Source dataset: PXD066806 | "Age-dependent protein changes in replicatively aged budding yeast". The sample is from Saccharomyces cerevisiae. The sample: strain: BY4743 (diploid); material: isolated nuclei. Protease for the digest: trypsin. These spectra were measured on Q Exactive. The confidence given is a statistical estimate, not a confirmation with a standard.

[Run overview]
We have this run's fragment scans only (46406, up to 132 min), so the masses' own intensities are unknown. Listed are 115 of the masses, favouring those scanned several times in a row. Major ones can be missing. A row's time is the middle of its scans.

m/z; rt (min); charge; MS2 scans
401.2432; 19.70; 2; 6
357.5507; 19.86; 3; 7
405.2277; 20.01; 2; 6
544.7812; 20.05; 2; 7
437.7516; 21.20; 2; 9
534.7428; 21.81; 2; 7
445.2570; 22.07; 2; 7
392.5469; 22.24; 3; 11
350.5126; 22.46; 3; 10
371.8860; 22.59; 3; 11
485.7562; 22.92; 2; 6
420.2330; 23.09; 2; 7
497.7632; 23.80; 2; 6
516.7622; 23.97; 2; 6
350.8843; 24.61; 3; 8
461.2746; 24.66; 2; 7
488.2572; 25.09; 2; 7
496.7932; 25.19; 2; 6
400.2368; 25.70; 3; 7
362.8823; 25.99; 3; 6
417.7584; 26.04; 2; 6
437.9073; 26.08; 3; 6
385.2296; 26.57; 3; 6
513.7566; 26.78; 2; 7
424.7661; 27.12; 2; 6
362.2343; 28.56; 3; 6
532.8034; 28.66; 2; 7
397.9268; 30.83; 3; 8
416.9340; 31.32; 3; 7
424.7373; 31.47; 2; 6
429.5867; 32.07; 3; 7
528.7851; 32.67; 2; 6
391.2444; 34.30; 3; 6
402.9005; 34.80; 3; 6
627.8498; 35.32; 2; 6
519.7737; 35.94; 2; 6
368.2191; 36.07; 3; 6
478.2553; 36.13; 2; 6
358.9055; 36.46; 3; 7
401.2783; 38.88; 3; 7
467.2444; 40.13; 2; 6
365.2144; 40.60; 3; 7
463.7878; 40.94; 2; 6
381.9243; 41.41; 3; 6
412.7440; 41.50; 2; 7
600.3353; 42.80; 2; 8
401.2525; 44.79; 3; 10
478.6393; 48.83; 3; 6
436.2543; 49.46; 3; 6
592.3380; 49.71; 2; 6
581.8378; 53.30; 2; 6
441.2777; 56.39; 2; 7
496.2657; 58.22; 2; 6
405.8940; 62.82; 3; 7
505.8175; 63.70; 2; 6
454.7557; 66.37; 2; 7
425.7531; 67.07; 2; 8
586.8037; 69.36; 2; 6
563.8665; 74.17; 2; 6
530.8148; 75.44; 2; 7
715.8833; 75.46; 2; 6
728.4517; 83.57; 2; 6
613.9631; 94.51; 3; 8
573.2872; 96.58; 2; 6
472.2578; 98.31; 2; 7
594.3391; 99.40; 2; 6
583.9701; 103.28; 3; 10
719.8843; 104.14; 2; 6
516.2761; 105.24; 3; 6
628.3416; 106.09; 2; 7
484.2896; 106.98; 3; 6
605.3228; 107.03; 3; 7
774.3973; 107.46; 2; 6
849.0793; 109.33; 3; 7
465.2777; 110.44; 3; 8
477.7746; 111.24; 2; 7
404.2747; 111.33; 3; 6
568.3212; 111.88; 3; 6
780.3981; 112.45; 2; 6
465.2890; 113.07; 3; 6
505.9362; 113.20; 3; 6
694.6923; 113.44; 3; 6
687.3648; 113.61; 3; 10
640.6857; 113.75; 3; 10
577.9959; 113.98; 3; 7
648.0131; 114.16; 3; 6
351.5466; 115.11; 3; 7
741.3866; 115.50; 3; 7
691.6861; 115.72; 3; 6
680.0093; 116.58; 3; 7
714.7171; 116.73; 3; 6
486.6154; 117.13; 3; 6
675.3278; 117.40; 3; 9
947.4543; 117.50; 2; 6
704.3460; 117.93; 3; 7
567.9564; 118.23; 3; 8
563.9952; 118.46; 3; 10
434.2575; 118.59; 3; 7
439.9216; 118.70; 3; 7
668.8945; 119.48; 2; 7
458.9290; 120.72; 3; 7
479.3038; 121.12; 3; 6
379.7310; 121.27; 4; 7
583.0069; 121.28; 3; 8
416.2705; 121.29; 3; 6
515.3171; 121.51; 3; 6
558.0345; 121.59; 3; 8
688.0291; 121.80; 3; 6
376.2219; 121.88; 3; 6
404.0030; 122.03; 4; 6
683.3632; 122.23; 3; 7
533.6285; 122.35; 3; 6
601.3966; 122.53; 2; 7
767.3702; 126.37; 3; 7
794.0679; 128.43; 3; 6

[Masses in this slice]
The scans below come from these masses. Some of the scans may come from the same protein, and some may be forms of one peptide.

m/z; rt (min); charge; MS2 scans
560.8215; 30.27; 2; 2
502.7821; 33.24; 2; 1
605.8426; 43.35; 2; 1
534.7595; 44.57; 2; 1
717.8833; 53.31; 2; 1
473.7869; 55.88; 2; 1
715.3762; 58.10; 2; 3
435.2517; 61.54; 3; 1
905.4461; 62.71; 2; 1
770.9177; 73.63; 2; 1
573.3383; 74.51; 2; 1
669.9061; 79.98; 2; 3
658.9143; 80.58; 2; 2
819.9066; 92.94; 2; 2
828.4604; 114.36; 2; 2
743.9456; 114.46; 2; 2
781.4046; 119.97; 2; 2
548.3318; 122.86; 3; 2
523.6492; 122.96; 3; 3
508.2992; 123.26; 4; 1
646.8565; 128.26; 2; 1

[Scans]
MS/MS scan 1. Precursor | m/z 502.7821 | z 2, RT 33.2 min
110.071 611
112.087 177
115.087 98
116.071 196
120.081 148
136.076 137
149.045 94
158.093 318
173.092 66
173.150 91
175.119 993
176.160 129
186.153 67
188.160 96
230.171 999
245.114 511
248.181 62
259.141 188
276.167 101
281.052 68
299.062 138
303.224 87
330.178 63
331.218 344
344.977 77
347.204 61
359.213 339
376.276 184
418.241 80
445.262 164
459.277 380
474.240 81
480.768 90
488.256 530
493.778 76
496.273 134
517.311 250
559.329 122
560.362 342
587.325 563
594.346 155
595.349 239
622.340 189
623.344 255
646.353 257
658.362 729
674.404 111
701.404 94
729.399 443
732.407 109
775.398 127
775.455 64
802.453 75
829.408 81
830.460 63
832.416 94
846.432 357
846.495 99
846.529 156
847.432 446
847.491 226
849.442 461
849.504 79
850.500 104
Candidates:
1) [+229.1629]-EEVAATR [0.99]
Assigned peaks:
175.119 y1
276.167 y2
347.204 y3
418.241 y4
517.311 y5
646.353 y6
359.213 b1
488.256 b2
587.325 b3
658.362 b4
729.399 b5
158.093 y1-NH3
259.141 y2-NH3
330.178 y3-NH3
331.218 a1
559.329 a3
701.404 a5
493.778 parent-H2O++
112.087 imm. R-NH3
230.171 cleaved tag

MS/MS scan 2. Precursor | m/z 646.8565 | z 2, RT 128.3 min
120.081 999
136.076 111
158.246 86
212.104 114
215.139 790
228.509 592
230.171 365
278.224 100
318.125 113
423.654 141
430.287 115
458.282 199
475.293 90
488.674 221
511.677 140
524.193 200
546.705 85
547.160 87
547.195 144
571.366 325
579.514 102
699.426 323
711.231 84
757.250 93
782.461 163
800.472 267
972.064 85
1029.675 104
Candidates:
1) [+229.1629]-DLLQTMFPV [0.99]
Assigned peaks:
215.139 y2
458.282 b2
571.366 b3
699.426 b4
800.472 b5
782.461 b5-H2O
430.287 a2
120.081 imm. F
230.171 cleaved tag

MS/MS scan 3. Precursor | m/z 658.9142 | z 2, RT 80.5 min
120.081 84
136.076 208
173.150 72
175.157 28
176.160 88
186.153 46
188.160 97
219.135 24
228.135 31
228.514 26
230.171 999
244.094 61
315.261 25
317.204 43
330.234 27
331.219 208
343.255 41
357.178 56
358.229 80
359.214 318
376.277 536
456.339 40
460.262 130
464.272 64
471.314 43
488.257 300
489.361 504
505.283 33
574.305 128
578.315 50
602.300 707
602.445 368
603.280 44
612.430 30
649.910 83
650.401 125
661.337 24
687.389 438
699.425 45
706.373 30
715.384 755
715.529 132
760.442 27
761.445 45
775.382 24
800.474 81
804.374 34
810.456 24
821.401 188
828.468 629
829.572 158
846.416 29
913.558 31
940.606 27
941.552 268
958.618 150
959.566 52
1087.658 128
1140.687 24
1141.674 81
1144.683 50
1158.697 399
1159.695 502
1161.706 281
Candidates:
1) [+229.1629]-EENIILK[+229.1629] [0.99]
Assigned peaks:
376.277 y1
489.361 y2
602.445 y3
715.529 y4
829.572 y5
958.618 y6
359.214 b1
488.257 b2
602.300 b3
715.384 b4
828.468 b5
941.552 b6
940.606 y6-H2O
810.456 b5-H2O
331.219 a1
460.262 a2
574.305 a3
687.389 a4
800.474 a5
913.558 a6
649.910 parent-H2O++
650.401 parent-NH3++
228.135 internal-NI
244.094 internal-EN
357.178 internal-ENI
230.171 cleaved tag

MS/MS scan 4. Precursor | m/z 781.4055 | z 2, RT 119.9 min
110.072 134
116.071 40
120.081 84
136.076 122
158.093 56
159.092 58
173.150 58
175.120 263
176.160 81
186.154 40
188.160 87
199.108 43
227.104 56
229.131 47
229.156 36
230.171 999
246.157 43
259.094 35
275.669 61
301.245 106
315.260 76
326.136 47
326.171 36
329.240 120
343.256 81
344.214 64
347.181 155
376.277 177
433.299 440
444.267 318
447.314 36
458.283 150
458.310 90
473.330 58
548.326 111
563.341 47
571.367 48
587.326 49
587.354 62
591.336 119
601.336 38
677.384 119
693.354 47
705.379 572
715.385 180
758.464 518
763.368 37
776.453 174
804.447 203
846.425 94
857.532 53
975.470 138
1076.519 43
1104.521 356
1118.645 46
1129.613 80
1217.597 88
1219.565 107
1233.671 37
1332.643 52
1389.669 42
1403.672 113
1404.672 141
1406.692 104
Candidates:
1) [+229.1629]-LDEQMEELVAR [0.99]
Assigned peaks:
175.120 y1
246.157 y2
458.310 y4
587.354 y5
1219.565 y10
343.256 b1
458.283 b2
587.326 b3
715.385 b4
846.425 b5
975.470 b6
1104.521 b7
1217.597 b8
158.093 y1-NH3
229.131 y2-NH3
315.260 a1
1076.519 a7
230.171 cleaved tag

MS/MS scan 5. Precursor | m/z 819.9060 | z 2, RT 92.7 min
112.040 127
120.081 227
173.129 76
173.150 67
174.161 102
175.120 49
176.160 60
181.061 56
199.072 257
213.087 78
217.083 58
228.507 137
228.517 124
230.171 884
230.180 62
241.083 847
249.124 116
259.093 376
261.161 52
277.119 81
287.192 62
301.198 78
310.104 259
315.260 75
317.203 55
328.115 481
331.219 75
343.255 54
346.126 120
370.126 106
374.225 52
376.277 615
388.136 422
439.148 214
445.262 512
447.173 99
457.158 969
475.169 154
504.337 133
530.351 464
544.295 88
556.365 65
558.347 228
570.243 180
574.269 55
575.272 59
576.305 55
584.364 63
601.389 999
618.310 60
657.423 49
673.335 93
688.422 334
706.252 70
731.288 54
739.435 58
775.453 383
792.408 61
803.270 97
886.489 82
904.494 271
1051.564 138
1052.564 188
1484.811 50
Candidates:
1) [+42.0106]-SEESLFESSPQK[+229.1629] [0.99]
Assigned peaks:
376.277 y1
504.337 y2
601.389 y3
688.422 y4
775.453 y5
904.494 y6
1051.564 y7
259.093 b2
388.136 b3
475.169 b4
584.364 y3-NH3
886.489 y6-H2O
241.083 b2-H2O
370.126 b3-H2O
457.158 b4-H2O
570.243 b5-H2O
447.173 a4
199.072 internal-ES-H2O
217.083 internal-ES
249.124 internal-FE-CO
261.161 internal-LF
277.119 internal-FE
328.115 internal-EES-H2O
346.126 internal-EES
120.081 imm. F
230.171 cleaved tag

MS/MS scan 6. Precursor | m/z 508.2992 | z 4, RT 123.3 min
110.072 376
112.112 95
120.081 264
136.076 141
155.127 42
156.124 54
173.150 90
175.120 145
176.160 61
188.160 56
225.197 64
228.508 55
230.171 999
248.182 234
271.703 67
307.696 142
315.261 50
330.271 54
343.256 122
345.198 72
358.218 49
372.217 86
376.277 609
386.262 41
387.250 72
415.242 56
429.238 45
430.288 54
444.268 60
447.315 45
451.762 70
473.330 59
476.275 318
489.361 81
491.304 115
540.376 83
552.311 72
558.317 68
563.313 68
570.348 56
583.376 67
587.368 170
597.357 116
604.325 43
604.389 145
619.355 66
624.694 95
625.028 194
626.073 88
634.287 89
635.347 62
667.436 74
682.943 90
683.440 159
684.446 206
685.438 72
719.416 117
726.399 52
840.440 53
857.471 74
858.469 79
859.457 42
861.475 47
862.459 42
Candidates:
1) [+229.1629]-LRDENPK[+229.1629]DLDK[+229.1629] [0.99]
Assigned peaks:
376.277 y1
491.304 y2
604.389 y3
719.416 y4
587.368 y6++
343.256 b1
307.696 b3++
372.217 b4++
857.471 b5
429.238 b5++
476.275 b8+++
552.311 b10+++
597.357 b3-NH3
726.399 b4-NH3
840.440 b5-NH3
315.261 a1
570.348 internal-PK[+229.1629]D
230.171 cleaved tag
858.469 b5 isotope

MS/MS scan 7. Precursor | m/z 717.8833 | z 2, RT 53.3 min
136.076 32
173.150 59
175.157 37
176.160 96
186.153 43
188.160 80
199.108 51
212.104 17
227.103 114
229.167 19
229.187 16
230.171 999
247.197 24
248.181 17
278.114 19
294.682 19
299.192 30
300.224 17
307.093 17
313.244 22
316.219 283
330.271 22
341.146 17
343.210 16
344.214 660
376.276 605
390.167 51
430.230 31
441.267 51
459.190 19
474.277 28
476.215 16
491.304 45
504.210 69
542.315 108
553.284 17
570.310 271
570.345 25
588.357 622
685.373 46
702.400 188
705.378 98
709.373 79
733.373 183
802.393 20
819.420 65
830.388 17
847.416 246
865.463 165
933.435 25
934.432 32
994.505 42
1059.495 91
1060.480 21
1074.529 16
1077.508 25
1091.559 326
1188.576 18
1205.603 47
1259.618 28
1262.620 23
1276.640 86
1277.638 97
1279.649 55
Candidates:
1) [+229.1629]-NPEYNPDK[+229.1629] [0.99]
Assigned peaks:
376.276 y1
491.304 y2
588.357 y3
702.400 y4
865.463 y5
994.505 y6
1091.559 y7
344.214 b1
441.267 b2
570.310 b3
733.373 b4
847.416 b5
1059.495 b7
474.277 y2-NH3
570.345 y3-H2O
685.373 y4-NH3
1074.529 y7-NH3
553.284 b3-NH3
830.388 b5-NH3
316.219 a1
542.315 a3
705.378 a4
819.420 a5
709.373 parent-NH3++
199.108 internal-PE-CO
212.104 internal-NP
227.103 internal-PE
278.114 internal-YN
390.167 internal-PEY
504.210 internal-PEYN
136.076 imm. Y
230.171 cleaved tag

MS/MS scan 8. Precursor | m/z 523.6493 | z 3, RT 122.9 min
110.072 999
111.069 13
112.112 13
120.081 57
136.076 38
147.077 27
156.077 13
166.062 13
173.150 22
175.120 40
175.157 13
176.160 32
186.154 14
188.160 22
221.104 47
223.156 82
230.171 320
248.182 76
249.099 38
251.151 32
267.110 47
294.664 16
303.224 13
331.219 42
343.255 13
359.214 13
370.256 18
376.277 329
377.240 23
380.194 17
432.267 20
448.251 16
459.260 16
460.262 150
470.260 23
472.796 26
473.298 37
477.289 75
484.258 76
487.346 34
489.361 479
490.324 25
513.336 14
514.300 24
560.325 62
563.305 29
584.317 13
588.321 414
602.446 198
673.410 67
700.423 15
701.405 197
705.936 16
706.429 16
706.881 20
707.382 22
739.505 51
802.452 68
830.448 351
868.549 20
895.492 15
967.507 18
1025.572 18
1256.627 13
Candidates:
1) [+229.1629]-TEQIEHILK[+229.1629] [0.99]
Assigned peaks:
376.277 y1
489.361 y2
602.446 y3
739.505 y4
370.256 y4++
868.549 y5
331.219 b1
460.262 b2
588.321 b3
701.405 b4
830.448 b5
967.507 b6
484.258 b6++
303.224 a1
432.267 a2
560.325 a3
673.410 a4
802.452 a5
223.156 internal-HI-CO
249.099 internal-EH-H2O
251.151 internal-HI
267.110 internal-EH
380.194 internal-IEH
110.072 imm. H
230.171 cleaved tag

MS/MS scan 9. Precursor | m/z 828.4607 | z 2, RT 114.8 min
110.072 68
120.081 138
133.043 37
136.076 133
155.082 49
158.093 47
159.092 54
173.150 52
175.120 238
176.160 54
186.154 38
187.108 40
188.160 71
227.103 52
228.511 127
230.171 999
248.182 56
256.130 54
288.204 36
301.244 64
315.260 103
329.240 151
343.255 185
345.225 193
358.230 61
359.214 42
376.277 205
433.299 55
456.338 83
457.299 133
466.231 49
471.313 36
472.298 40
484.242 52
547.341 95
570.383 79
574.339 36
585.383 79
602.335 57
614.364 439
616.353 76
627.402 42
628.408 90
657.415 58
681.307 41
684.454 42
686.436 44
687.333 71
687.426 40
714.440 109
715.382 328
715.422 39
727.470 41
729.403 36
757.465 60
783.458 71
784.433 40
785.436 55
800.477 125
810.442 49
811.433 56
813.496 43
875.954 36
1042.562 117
Candidates:
1) [+229.1629]-LLEVENDPTQLR [0.99]
Assigned peaks:
175.120 y1
288.204 y2
614.364 y5
343.255 b1
456.338 b2
585.383 b3
684.454 b4
813.496 b5
1042.562 b7
158.093 y1-NH3
315.260 a1
230.171 cleaved tag

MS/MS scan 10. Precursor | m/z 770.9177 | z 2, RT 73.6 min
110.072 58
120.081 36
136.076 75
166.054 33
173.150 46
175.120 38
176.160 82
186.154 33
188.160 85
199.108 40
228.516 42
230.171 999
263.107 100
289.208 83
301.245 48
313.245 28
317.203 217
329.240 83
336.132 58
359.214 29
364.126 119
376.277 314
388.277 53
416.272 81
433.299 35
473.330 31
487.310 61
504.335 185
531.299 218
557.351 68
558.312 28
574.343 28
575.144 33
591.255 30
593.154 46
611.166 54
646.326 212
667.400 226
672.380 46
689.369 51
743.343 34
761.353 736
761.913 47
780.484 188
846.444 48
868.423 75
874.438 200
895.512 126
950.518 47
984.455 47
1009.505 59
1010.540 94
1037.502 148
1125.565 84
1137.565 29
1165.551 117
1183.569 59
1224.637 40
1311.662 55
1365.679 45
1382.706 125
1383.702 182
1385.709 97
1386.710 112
Candidates:
1) [+229.1629]-SVDDDIYQK[+229.1629] [0.99]
Assigned peaks:
376.277 y1
504.335 y2
667.400 y3
780.484 y4
895.512 y5
1010.540 y6
1125.565 y7
1224.637 y8
317.203 b1
416.272 b2
531.299 b3
646.326 b4
761.353 b5
874.438 b6
1037.502 b7
1165.551 b8
487.310 y2-NH3
743.343 b5-H2O
289.208 a1
388.277 a2
846.444 a6
1009.505 a7
1137.565 a8
761.913 parent-H2O++
136.076 imm. Y
230.171 cleaved tag

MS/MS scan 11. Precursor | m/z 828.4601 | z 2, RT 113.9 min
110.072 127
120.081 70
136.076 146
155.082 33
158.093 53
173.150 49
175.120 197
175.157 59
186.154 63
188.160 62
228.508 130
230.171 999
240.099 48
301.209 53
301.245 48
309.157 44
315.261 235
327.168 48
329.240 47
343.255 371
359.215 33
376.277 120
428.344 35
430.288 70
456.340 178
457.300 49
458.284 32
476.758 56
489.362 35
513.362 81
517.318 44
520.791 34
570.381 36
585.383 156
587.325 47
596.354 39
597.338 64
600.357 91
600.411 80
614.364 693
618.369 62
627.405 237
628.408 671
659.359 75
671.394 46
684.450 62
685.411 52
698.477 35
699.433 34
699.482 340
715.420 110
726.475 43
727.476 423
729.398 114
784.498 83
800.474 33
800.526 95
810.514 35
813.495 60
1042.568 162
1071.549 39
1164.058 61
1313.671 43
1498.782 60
Same precursor as scan 9. Recurring here: scan 9's b1, b2, b3, b4, b5, b7, y1 and y5.
Candidates:
1) [+229.1629]-LLEVENDPTQLR [0.99]
Assigned peaks:
175.120 y1
614.364 y5
729.398 y6
1071.549 y9
1313.671 y11
343.255 b1
456.340 b2
585.383 b3
684.450 b4
813.495 b5
1042.568 b7
158.093 y1-NH3
596.354 y5-H2O
597.338 y5-NH3
315.261 a1
428.344 a2
309.157 internal-PTQ-H2O
327.168 internal-PTQ
230.171 cleaved tag

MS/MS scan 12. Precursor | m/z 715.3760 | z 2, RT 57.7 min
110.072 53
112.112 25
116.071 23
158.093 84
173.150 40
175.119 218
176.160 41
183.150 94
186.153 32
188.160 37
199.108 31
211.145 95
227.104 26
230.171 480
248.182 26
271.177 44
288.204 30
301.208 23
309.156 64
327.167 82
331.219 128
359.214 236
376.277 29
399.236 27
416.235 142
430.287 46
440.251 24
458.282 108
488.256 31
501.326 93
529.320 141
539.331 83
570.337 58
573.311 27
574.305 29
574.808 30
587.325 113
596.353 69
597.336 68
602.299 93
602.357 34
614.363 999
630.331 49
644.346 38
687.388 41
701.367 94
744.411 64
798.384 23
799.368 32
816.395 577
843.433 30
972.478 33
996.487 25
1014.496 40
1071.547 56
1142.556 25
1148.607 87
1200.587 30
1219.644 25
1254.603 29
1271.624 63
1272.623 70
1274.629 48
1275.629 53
Compared with scan 11, this peptide measures about 226.17 Da lighter. Shared peaks include that scan's y1, y5 and y9. Moved by the same mass: scan 11's b3 to 359.214 (b1 here), b4 to 458.282 (b2 here), b5 to 587.325 (b3 here), b7 to 816.395 (b5 here).
Candidates:
1) [+229.1629]-EVENDPTQLR [0.99]
Assigned peaks:
175.119 y1
288.204 y2
614.363 y5
843.433 y7
972.478 y8
1071.547 y9
359.214 b1
458.282 b2
587.325 b3
701.367 b4
816.395 b5
1014.496 b7
1142.556 b8
158.093 y1-NH3
271.177 y2-NH3
399.236 y3-NH3
596.353 y5-H2O
597.336 y5-NH3
798.384 b5-H2O
799.368 b5-NH3
996.487 b7-H2O
331.219 a1
430.287 a2
199.108 internal-PT
309.156 internal-PTQ-H2O
327.167 internal-PTQ
440.251 internal-PTQL
230.171 cleaved tag

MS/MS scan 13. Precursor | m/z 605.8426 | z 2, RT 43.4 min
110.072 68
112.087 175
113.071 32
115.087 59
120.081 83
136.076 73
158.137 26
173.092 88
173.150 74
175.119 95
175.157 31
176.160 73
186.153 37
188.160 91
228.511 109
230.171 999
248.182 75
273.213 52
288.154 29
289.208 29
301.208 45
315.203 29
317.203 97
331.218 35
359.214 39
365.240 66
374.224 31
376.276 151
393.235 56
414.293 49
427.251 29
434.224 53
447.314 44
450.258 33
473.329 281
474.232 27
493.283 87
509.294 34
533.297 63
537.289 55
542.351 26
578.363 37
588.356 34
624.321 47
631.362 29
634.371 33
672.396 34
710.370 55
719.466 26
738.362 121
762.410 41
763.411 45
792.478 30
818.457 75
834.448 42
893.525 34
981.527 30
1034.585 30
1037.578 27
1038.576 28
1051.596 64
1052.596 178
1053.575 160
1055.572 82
Candidates:
1) [+229.1629]-YGSSNPK[+229.1629] [0.99]
Assigned peaks:
376.276 y1
473.329 y2
818.457 y6
393.235 b1
450.258 b2
537.289 b3
624.321 b4
738.362 b5
365.240 a1
509.294 a3
710.370 a5
136.076 imm. Y
230.171 cleaved tag

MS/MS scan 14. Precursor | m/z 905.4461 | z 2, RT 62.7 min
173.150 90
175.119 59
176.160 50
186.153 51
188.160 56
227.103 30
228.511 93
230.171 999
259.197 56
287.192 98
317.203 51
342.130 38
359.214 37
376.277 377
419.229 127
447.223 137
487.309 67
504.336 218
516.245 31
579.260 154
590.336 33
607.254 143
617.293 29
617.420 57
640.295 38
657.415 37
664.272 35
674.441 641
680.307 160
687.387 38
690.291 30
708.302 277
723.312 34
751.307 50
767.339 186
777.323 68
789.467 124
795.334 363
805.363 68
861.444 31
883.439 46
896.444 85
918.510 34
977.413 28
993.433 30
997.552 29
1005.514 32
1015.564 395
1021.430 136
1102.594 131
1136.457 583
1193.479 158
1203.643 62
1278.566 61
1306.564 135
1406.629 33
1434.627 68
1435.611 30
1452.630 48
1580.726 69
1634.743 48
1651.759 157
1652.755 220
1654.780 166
Candidates:
1) [+229.1629]-GC[+57.0215]C[+57.0215]TSPEDGLQK[+229.1629] [0.99]
Assigned peaks:
376.277 y1
504.336 y2
617.420 y3
674.441 y4
789.467 y5
918.510 y6
1015.564 y7
1102.594 y8
1203.643 y9
287.192 b1
447.223 b2
607.254 b3
708.302 b4
795.334 b5
1021.430 b7
1136.457 b8
1193.479 b9
1306.564 b10
1434.627 b11
487.309 y2-NH3
657.415 y4-NH3
997.552 y7-H2O
690.291 b4-H2O
777.323 b5-H2O
259.197 a1
419.229 a2
579.260 a3
680.307 a4
767.339 a5
993.433 a7
1278.566 a10
1406.629 a11
896.444 parent-H2O++
227.103 internal-PE
342.130 internal-PED
640.295 internal-PEDGLQ
230.171 cleaved tag

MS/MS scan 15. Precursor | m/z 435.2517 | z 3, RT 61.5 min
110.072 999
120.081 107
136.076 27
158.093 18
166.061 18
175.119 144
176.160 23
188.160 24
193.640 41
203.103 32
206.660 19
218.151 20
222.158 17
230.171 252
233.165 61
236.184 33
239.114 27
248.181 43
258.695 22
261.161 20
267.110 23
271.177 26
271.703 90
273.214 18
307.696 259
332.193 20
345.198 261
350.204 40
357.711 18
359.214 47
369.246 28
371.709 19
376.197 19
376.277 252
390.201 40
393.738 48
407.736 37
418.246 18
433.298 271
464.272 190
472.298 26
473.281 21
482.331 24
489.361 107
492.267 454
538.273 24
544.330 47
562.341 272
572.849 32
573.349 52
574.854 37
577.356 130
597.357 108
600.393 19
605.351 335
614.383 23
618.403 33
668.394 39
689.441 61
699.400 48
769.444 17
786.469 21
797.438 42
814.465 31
Candidates:
1) [+229.1629]-DFIHEGK[+229.1629] [0.99]
Assigned peaks:
376.277 y1
433.298 y2
562.341 y3
699.400 y4
350.204 y4++
345.198 b1
492.267 b2
605.351 b3
371.709 b4++
544.330 y3-H2O
464.272 a2
577.356 a3
233.165 internal-FI-CO
239.114 internal-HE-CO
261.161 internal-FI
267.110 internal-HE
110.072 imm. H
120.081 imm. F
230.171 cleaved tag

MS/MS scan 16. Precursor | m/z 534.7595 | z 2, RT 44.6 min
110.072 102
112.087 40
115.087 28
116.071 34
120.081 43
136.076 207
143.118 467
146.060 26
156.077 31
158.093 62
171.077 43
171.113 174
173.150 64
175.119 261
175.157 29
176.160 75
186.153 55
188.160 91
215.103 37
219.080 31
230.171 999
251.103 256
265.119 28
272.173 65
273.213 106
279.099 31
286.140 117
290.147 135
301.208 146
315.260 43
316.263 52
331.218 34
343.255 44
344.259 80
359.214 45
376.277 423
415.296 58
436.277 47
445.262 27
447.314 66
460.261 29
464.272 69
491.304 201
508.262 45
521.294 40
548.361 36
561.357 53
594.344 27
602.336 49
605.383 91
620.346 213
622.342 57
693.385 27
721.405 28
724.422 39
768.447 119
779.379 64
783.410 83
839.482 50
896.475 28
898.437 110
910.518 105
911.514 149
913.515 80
Candidates:
1) [+229.1629]-ETFGDDR [0.45]
Assigned peaks:
175.119 y1
290.147 y2
359.214 b1
460.261 b2
779.379 b5
158.093 y1-NH3
331.218 a1
112.087 imm. R-NH3
120.081 imm. F
230.171 cleaved tag

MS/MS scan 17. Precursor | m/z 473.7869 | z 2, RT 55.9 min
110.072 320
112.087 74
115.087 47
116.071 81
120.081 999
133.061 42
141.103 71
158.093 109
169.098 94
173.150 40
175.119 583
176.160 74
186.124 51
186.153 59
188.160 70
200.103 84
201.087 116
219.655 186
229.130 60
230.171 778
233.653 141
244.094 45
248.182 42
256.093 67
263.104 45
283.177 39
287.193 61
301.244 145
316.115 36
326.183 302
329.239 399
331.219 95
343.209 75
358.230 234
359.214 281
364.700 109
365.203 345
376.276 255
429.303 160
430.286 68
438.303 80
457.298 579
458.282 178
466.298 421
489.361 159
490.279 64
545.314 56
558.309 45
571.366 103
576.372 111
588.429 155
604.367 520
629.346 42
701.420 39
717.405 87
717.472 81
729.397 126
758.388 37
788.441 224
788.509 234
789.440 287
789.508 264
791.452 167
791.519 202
Candidates:
1) [+229.1629]-GAVFPAR [0.95]
Assigned peaks:
175.119 y1
343.209 y3
490.279 y4
287.193 b1
358.230 b2
457.298 b3
604.367 b4
701.420 b5
158.093 y1-NH3
229.130 y2-NH3
326.183 y3-NH3
429.303 a3
576.372 a4
112.087 imm. R-NH3
120.081 imm. F
230.171 cleaved tag

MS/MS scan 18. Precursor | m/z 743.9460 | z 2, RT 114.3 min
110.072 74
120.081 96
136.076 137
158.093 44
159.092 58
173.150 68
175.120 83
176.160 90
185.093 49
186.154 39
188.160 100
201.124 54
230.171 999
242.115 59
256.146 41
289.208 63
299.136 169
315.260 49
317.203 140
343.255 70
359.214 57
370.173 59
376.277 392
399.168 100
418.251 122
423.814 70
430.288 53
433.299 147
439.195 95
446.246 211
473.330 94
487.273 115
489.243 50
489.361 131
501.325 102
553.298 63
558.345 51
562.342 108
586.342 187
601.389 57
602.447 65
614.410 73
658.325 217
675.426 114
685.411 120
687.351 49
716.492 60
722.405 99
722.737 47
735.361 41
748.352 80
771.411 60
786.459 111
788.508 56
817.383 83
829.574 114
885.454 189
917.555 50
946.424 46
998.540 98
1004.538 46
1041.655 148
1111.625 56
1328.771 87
Candidates:
1) [+229.1629]-SEPDLNILK[+229.1629] [0.99]
Assigned peaks:
376.277 y1
489.361 y2
602.447 y3
716.492 y4
829.574 y5
1041.655 y7
317.203 b1
446.246 b2
658.325 b4
771.411 b5
885.454 b6
998.540 b7
1111.625 b8
289.208 a1
418.251 a2
553.298 internal-PDLNI
230.171 cleaved tag

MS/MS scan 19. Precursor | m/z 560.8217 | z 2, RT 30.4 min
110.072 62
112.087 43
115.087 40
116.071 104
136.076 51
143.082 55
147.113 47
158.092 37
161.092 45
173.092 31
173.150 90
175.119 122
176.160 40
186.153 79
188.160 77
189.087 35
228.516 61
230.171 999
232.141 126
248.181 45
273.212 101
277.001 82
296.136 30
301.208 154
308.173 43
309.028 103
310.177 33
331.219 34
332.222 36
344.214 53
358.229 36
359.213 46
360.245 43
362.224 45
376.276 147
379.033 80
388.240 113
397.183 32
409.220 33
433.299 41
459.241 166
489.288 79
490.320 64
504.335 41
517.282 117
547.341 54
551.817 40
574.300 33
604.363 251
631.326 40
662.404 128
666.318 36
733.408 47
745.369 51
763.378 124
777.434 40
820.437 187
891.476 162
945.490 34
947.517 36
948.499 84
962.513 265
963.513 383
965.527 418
Candidates:
1) [+229.1629]-ASEGGGGK[+229.1629] [0.99]
Assigned peaks:
376.276 y1
433.299 y2
490.320 y3
547.341 y4
604.363 y5
733.408 y6
820.437 y7
301.208 b1
388.240 b2
517.282 b3
574.300 b4
631.326 b5
745.369 b7
273.212 a1
360.245 a2
489.288 a3
551.817 parent-H2O++
230.171 cleaved tag

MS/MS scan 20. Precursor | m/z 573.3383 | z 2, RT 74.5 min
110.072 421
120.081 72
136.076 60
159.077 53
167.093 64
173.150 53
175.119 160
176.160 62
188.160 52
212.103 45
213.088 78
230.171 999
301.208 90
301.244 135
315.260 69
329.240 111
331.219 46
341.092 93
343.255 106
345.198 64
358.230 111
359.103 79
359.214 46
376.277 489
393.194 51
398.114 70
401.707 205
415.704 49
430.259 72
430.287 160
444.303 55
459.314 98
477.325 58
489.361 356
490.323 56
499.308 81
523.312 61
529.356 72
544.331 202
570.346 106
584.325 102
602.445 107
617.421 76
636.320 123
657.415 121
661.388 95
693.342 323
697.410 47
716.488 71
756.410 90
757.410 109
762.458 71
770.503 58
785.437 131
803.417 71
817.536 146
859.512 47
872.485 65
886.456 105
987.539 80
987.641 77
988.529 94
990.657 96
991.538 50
Candidates:
1) [+229.1629]-LFNGPNVR [0.65]
Assigned peaks:
175.119 y1
803.417 y7
343.255 b1
490.323 b2
661.388 b4
872.485 b6
315.260 a1
120.081 imm. F
230.171 cleaved tag

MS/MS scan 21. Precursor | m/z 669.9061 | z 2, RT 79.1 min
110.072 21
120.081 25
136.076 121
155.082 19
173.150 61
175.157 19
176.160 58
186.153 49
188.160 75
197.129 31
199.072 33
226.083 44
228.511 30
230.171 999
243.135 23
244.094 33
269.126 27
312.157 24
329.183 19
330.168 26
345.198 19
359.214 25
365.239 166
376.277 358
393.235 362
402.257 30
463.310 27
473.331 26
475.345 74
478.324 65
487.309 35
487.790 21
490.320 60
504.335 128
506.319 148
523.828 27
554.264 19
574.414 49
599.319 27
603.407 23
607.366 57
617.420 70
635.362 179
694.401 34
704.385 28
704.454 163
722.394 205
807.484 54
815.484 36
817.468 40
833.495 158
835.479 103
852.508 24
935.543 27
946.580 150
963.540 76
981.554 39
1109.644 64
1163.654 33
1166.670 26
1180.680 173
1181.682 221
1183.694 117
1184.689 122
Candidates:
1) [+229.1629]-YIESLQK[+229.1629] [0.99]
Assigned peaks:
376.277 y1
504.335 y2
617.420 y3
704.454 y4
833.495 y5
946.580 y6
393.235 b1
506.319 b2
635.362 b3
722.394 b4
835.479 b5
963.540 b6
487.309 y2-NH3
815.484 y5-H2O
704.385 b4-H2O
817.468 b5-H2O
365.239 a1
478.324 a2
607.366 a3
694.401 a4
807.484 a5
935.543 a6
243.135 internal-IE
312.157 internal-IES-H2O
329.183 internal-SLQ
330.168 internal-IES
136.076 imm. Y
230.171 cleaved tag

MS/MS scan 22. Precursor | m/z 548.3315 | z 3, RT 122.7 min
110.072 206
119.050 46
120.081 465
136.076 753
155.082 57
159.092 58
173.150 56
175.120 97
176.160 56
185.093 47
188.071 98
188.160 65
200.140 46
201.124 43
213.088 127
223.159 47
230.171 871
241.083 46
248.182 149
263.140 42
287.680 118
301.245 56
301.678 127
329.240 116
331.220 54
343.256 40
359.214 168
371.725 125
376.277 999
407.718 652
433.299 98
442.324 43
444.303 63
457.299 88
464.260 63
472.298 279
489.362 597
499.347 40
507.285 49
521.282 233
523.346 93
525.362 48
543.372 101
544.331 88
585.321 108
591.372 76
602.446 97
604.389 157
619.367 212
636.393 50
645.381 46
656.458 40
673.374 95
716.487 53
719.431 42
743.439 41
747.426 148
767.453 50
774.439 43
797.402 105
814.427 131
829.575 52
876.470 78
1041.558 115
Against scan 18, this peptide measures about 156.10 Da heavier. Recurring here: that scan's y1, y2, y3, y4 and y5. Moved by the same mass: scan 18's b4 to 814.427 (b5 here), b6 to 1041.558 (b7 here).
Candidates:
1) [+229.1629]-RSEPDLNILK[+229.1629] [0.99]
Assigned peaks:
376.277 y1
489.362 y2
602.446 y3
716.487 y4
829.575 y5
301.678 b3++
814.427 b5
407.718 b5++
464.260 b6++
1041.558 b7
521.282 b7++
585.321 b3-NH3
797.402 b5-NH3
230.171 cleaved tag

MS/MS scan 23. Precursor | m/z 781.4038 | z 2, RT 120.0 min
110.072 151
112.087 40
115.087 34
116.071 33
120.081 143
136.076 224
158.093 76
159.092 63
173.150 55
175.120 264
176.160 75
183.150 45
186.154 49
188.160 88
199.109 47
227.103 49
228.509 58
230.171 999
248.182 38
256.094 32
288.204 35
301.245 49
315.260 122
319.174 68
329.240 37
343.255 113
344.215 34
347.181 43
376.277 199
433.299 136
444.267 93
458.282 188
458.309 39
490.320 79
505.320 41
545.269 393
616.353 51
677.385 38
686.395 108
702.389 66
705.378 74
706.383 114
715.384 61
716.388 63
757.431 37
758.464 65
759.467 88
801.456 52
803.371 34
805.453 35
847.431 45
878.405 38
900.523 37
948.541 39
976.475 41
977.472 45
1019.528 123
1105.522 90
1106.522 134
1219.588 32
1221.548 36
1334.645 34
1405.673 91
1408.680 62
Same precursor as scan 4 and at about the same time. The peaks in common include scan 4's b1, b2, b4, y1 and y4.
Candidates:
1) [+229.1629]-LDEQMEELVAR [0.98]
Assigned peaks:
175.120 y1
458.309 y4
716.388 y6
847.431 y7
343.255 b1
458.282 b2
715.384 b4
158.093 y1-NH3
315.260 a1
112.087 imm. R-NH3
230.171 cleaved tag

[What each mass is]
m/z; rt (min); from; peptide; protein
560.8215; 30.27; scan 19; [+229.1629]-ASEGGGGK[+229.1629]; ACC1 (or a close relative)
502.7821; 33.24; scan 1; [+229.1629]-EEVAATR; ACC1
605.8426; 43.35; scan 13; [+229.1629]-YGSSNPK[+229.1629]; ACC1
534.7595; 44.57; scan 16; [+229.1629]-ETFGDDR (only a guess); ACC1, if the peptide is right
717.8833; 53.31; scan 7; [+229.1629]-NPEYNPDK[+229.1629]; ACC1
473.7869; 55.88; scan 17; [+229.1629]-GAVFPAR; ACC1
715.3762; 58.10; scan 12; [+229.1629]-EVENDPTQLR; ACC1
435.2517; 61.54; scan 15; [+229.1629]-DFIHEGK[+229.1629]; ACC1
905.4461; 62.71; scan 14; [+229.1629]-GC[+57.0215]C[+57.0215]TSPEDGLQK[+229.1629]; ACC1
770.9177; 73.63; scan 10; [+229.1629]-SVDDDIYQK[+229.1629]; ACC1
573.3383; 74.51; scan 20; [+229.1629]-LFNGPNVR (uncertain); ACC1, if the peptide is right
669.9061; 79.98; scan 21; [+229.1629]-YIESLQK[+229.1629]; ACC1
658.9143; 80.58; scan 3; [+229.1629]-EENIILK[+229.1629]; ACC1
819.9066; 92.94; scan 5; [+42.0106]-SEESLFESSPQK[+229.1629]; ACC1
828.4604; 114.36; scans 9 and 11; [+229.1629]-LLEVENDPTQLR; ACC1
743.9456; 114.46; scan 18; [+229.1629]-SEPDLNILK[+229.1629]; ACC1
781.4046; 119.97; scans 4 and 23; [+229.1629]-LDEQMEELVAR; ACC1
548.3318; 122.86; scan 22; [+229.1629]-RSEPDLNILK[+229.1629]; ACC1
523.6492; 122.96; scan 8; [+229.1629]-TEQIEHILK[+229.1629]; ACC1
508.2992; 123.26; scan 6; [+229.1629]-LRDENPK[+229.1629]DLDK[+229.1629]; ACC1
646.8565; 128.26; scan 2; [+229.1629]-DLLQTMFPV; ACC1

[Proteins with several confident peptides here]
- Scans 1, 2, 3, 4, 5, 6, 7, 8, 9, 10, 11, 12, 13, 14, 15, 17, 18, 19, 21, 22 and 23: 19 peptides of Acetyl-CoA carboxylase (ACC1, Q00955). These scans cover residues 2-13, 221-241, 253-260, 600-606, 613-628, 678-684, 693-704, 858-868, 873-879, 891-898, 947-964, 1041-1049 and 1057-1073 of its 2233 residues. 1 of the peptides could also come from a close relative. Scans 16 and 20 may belong here too.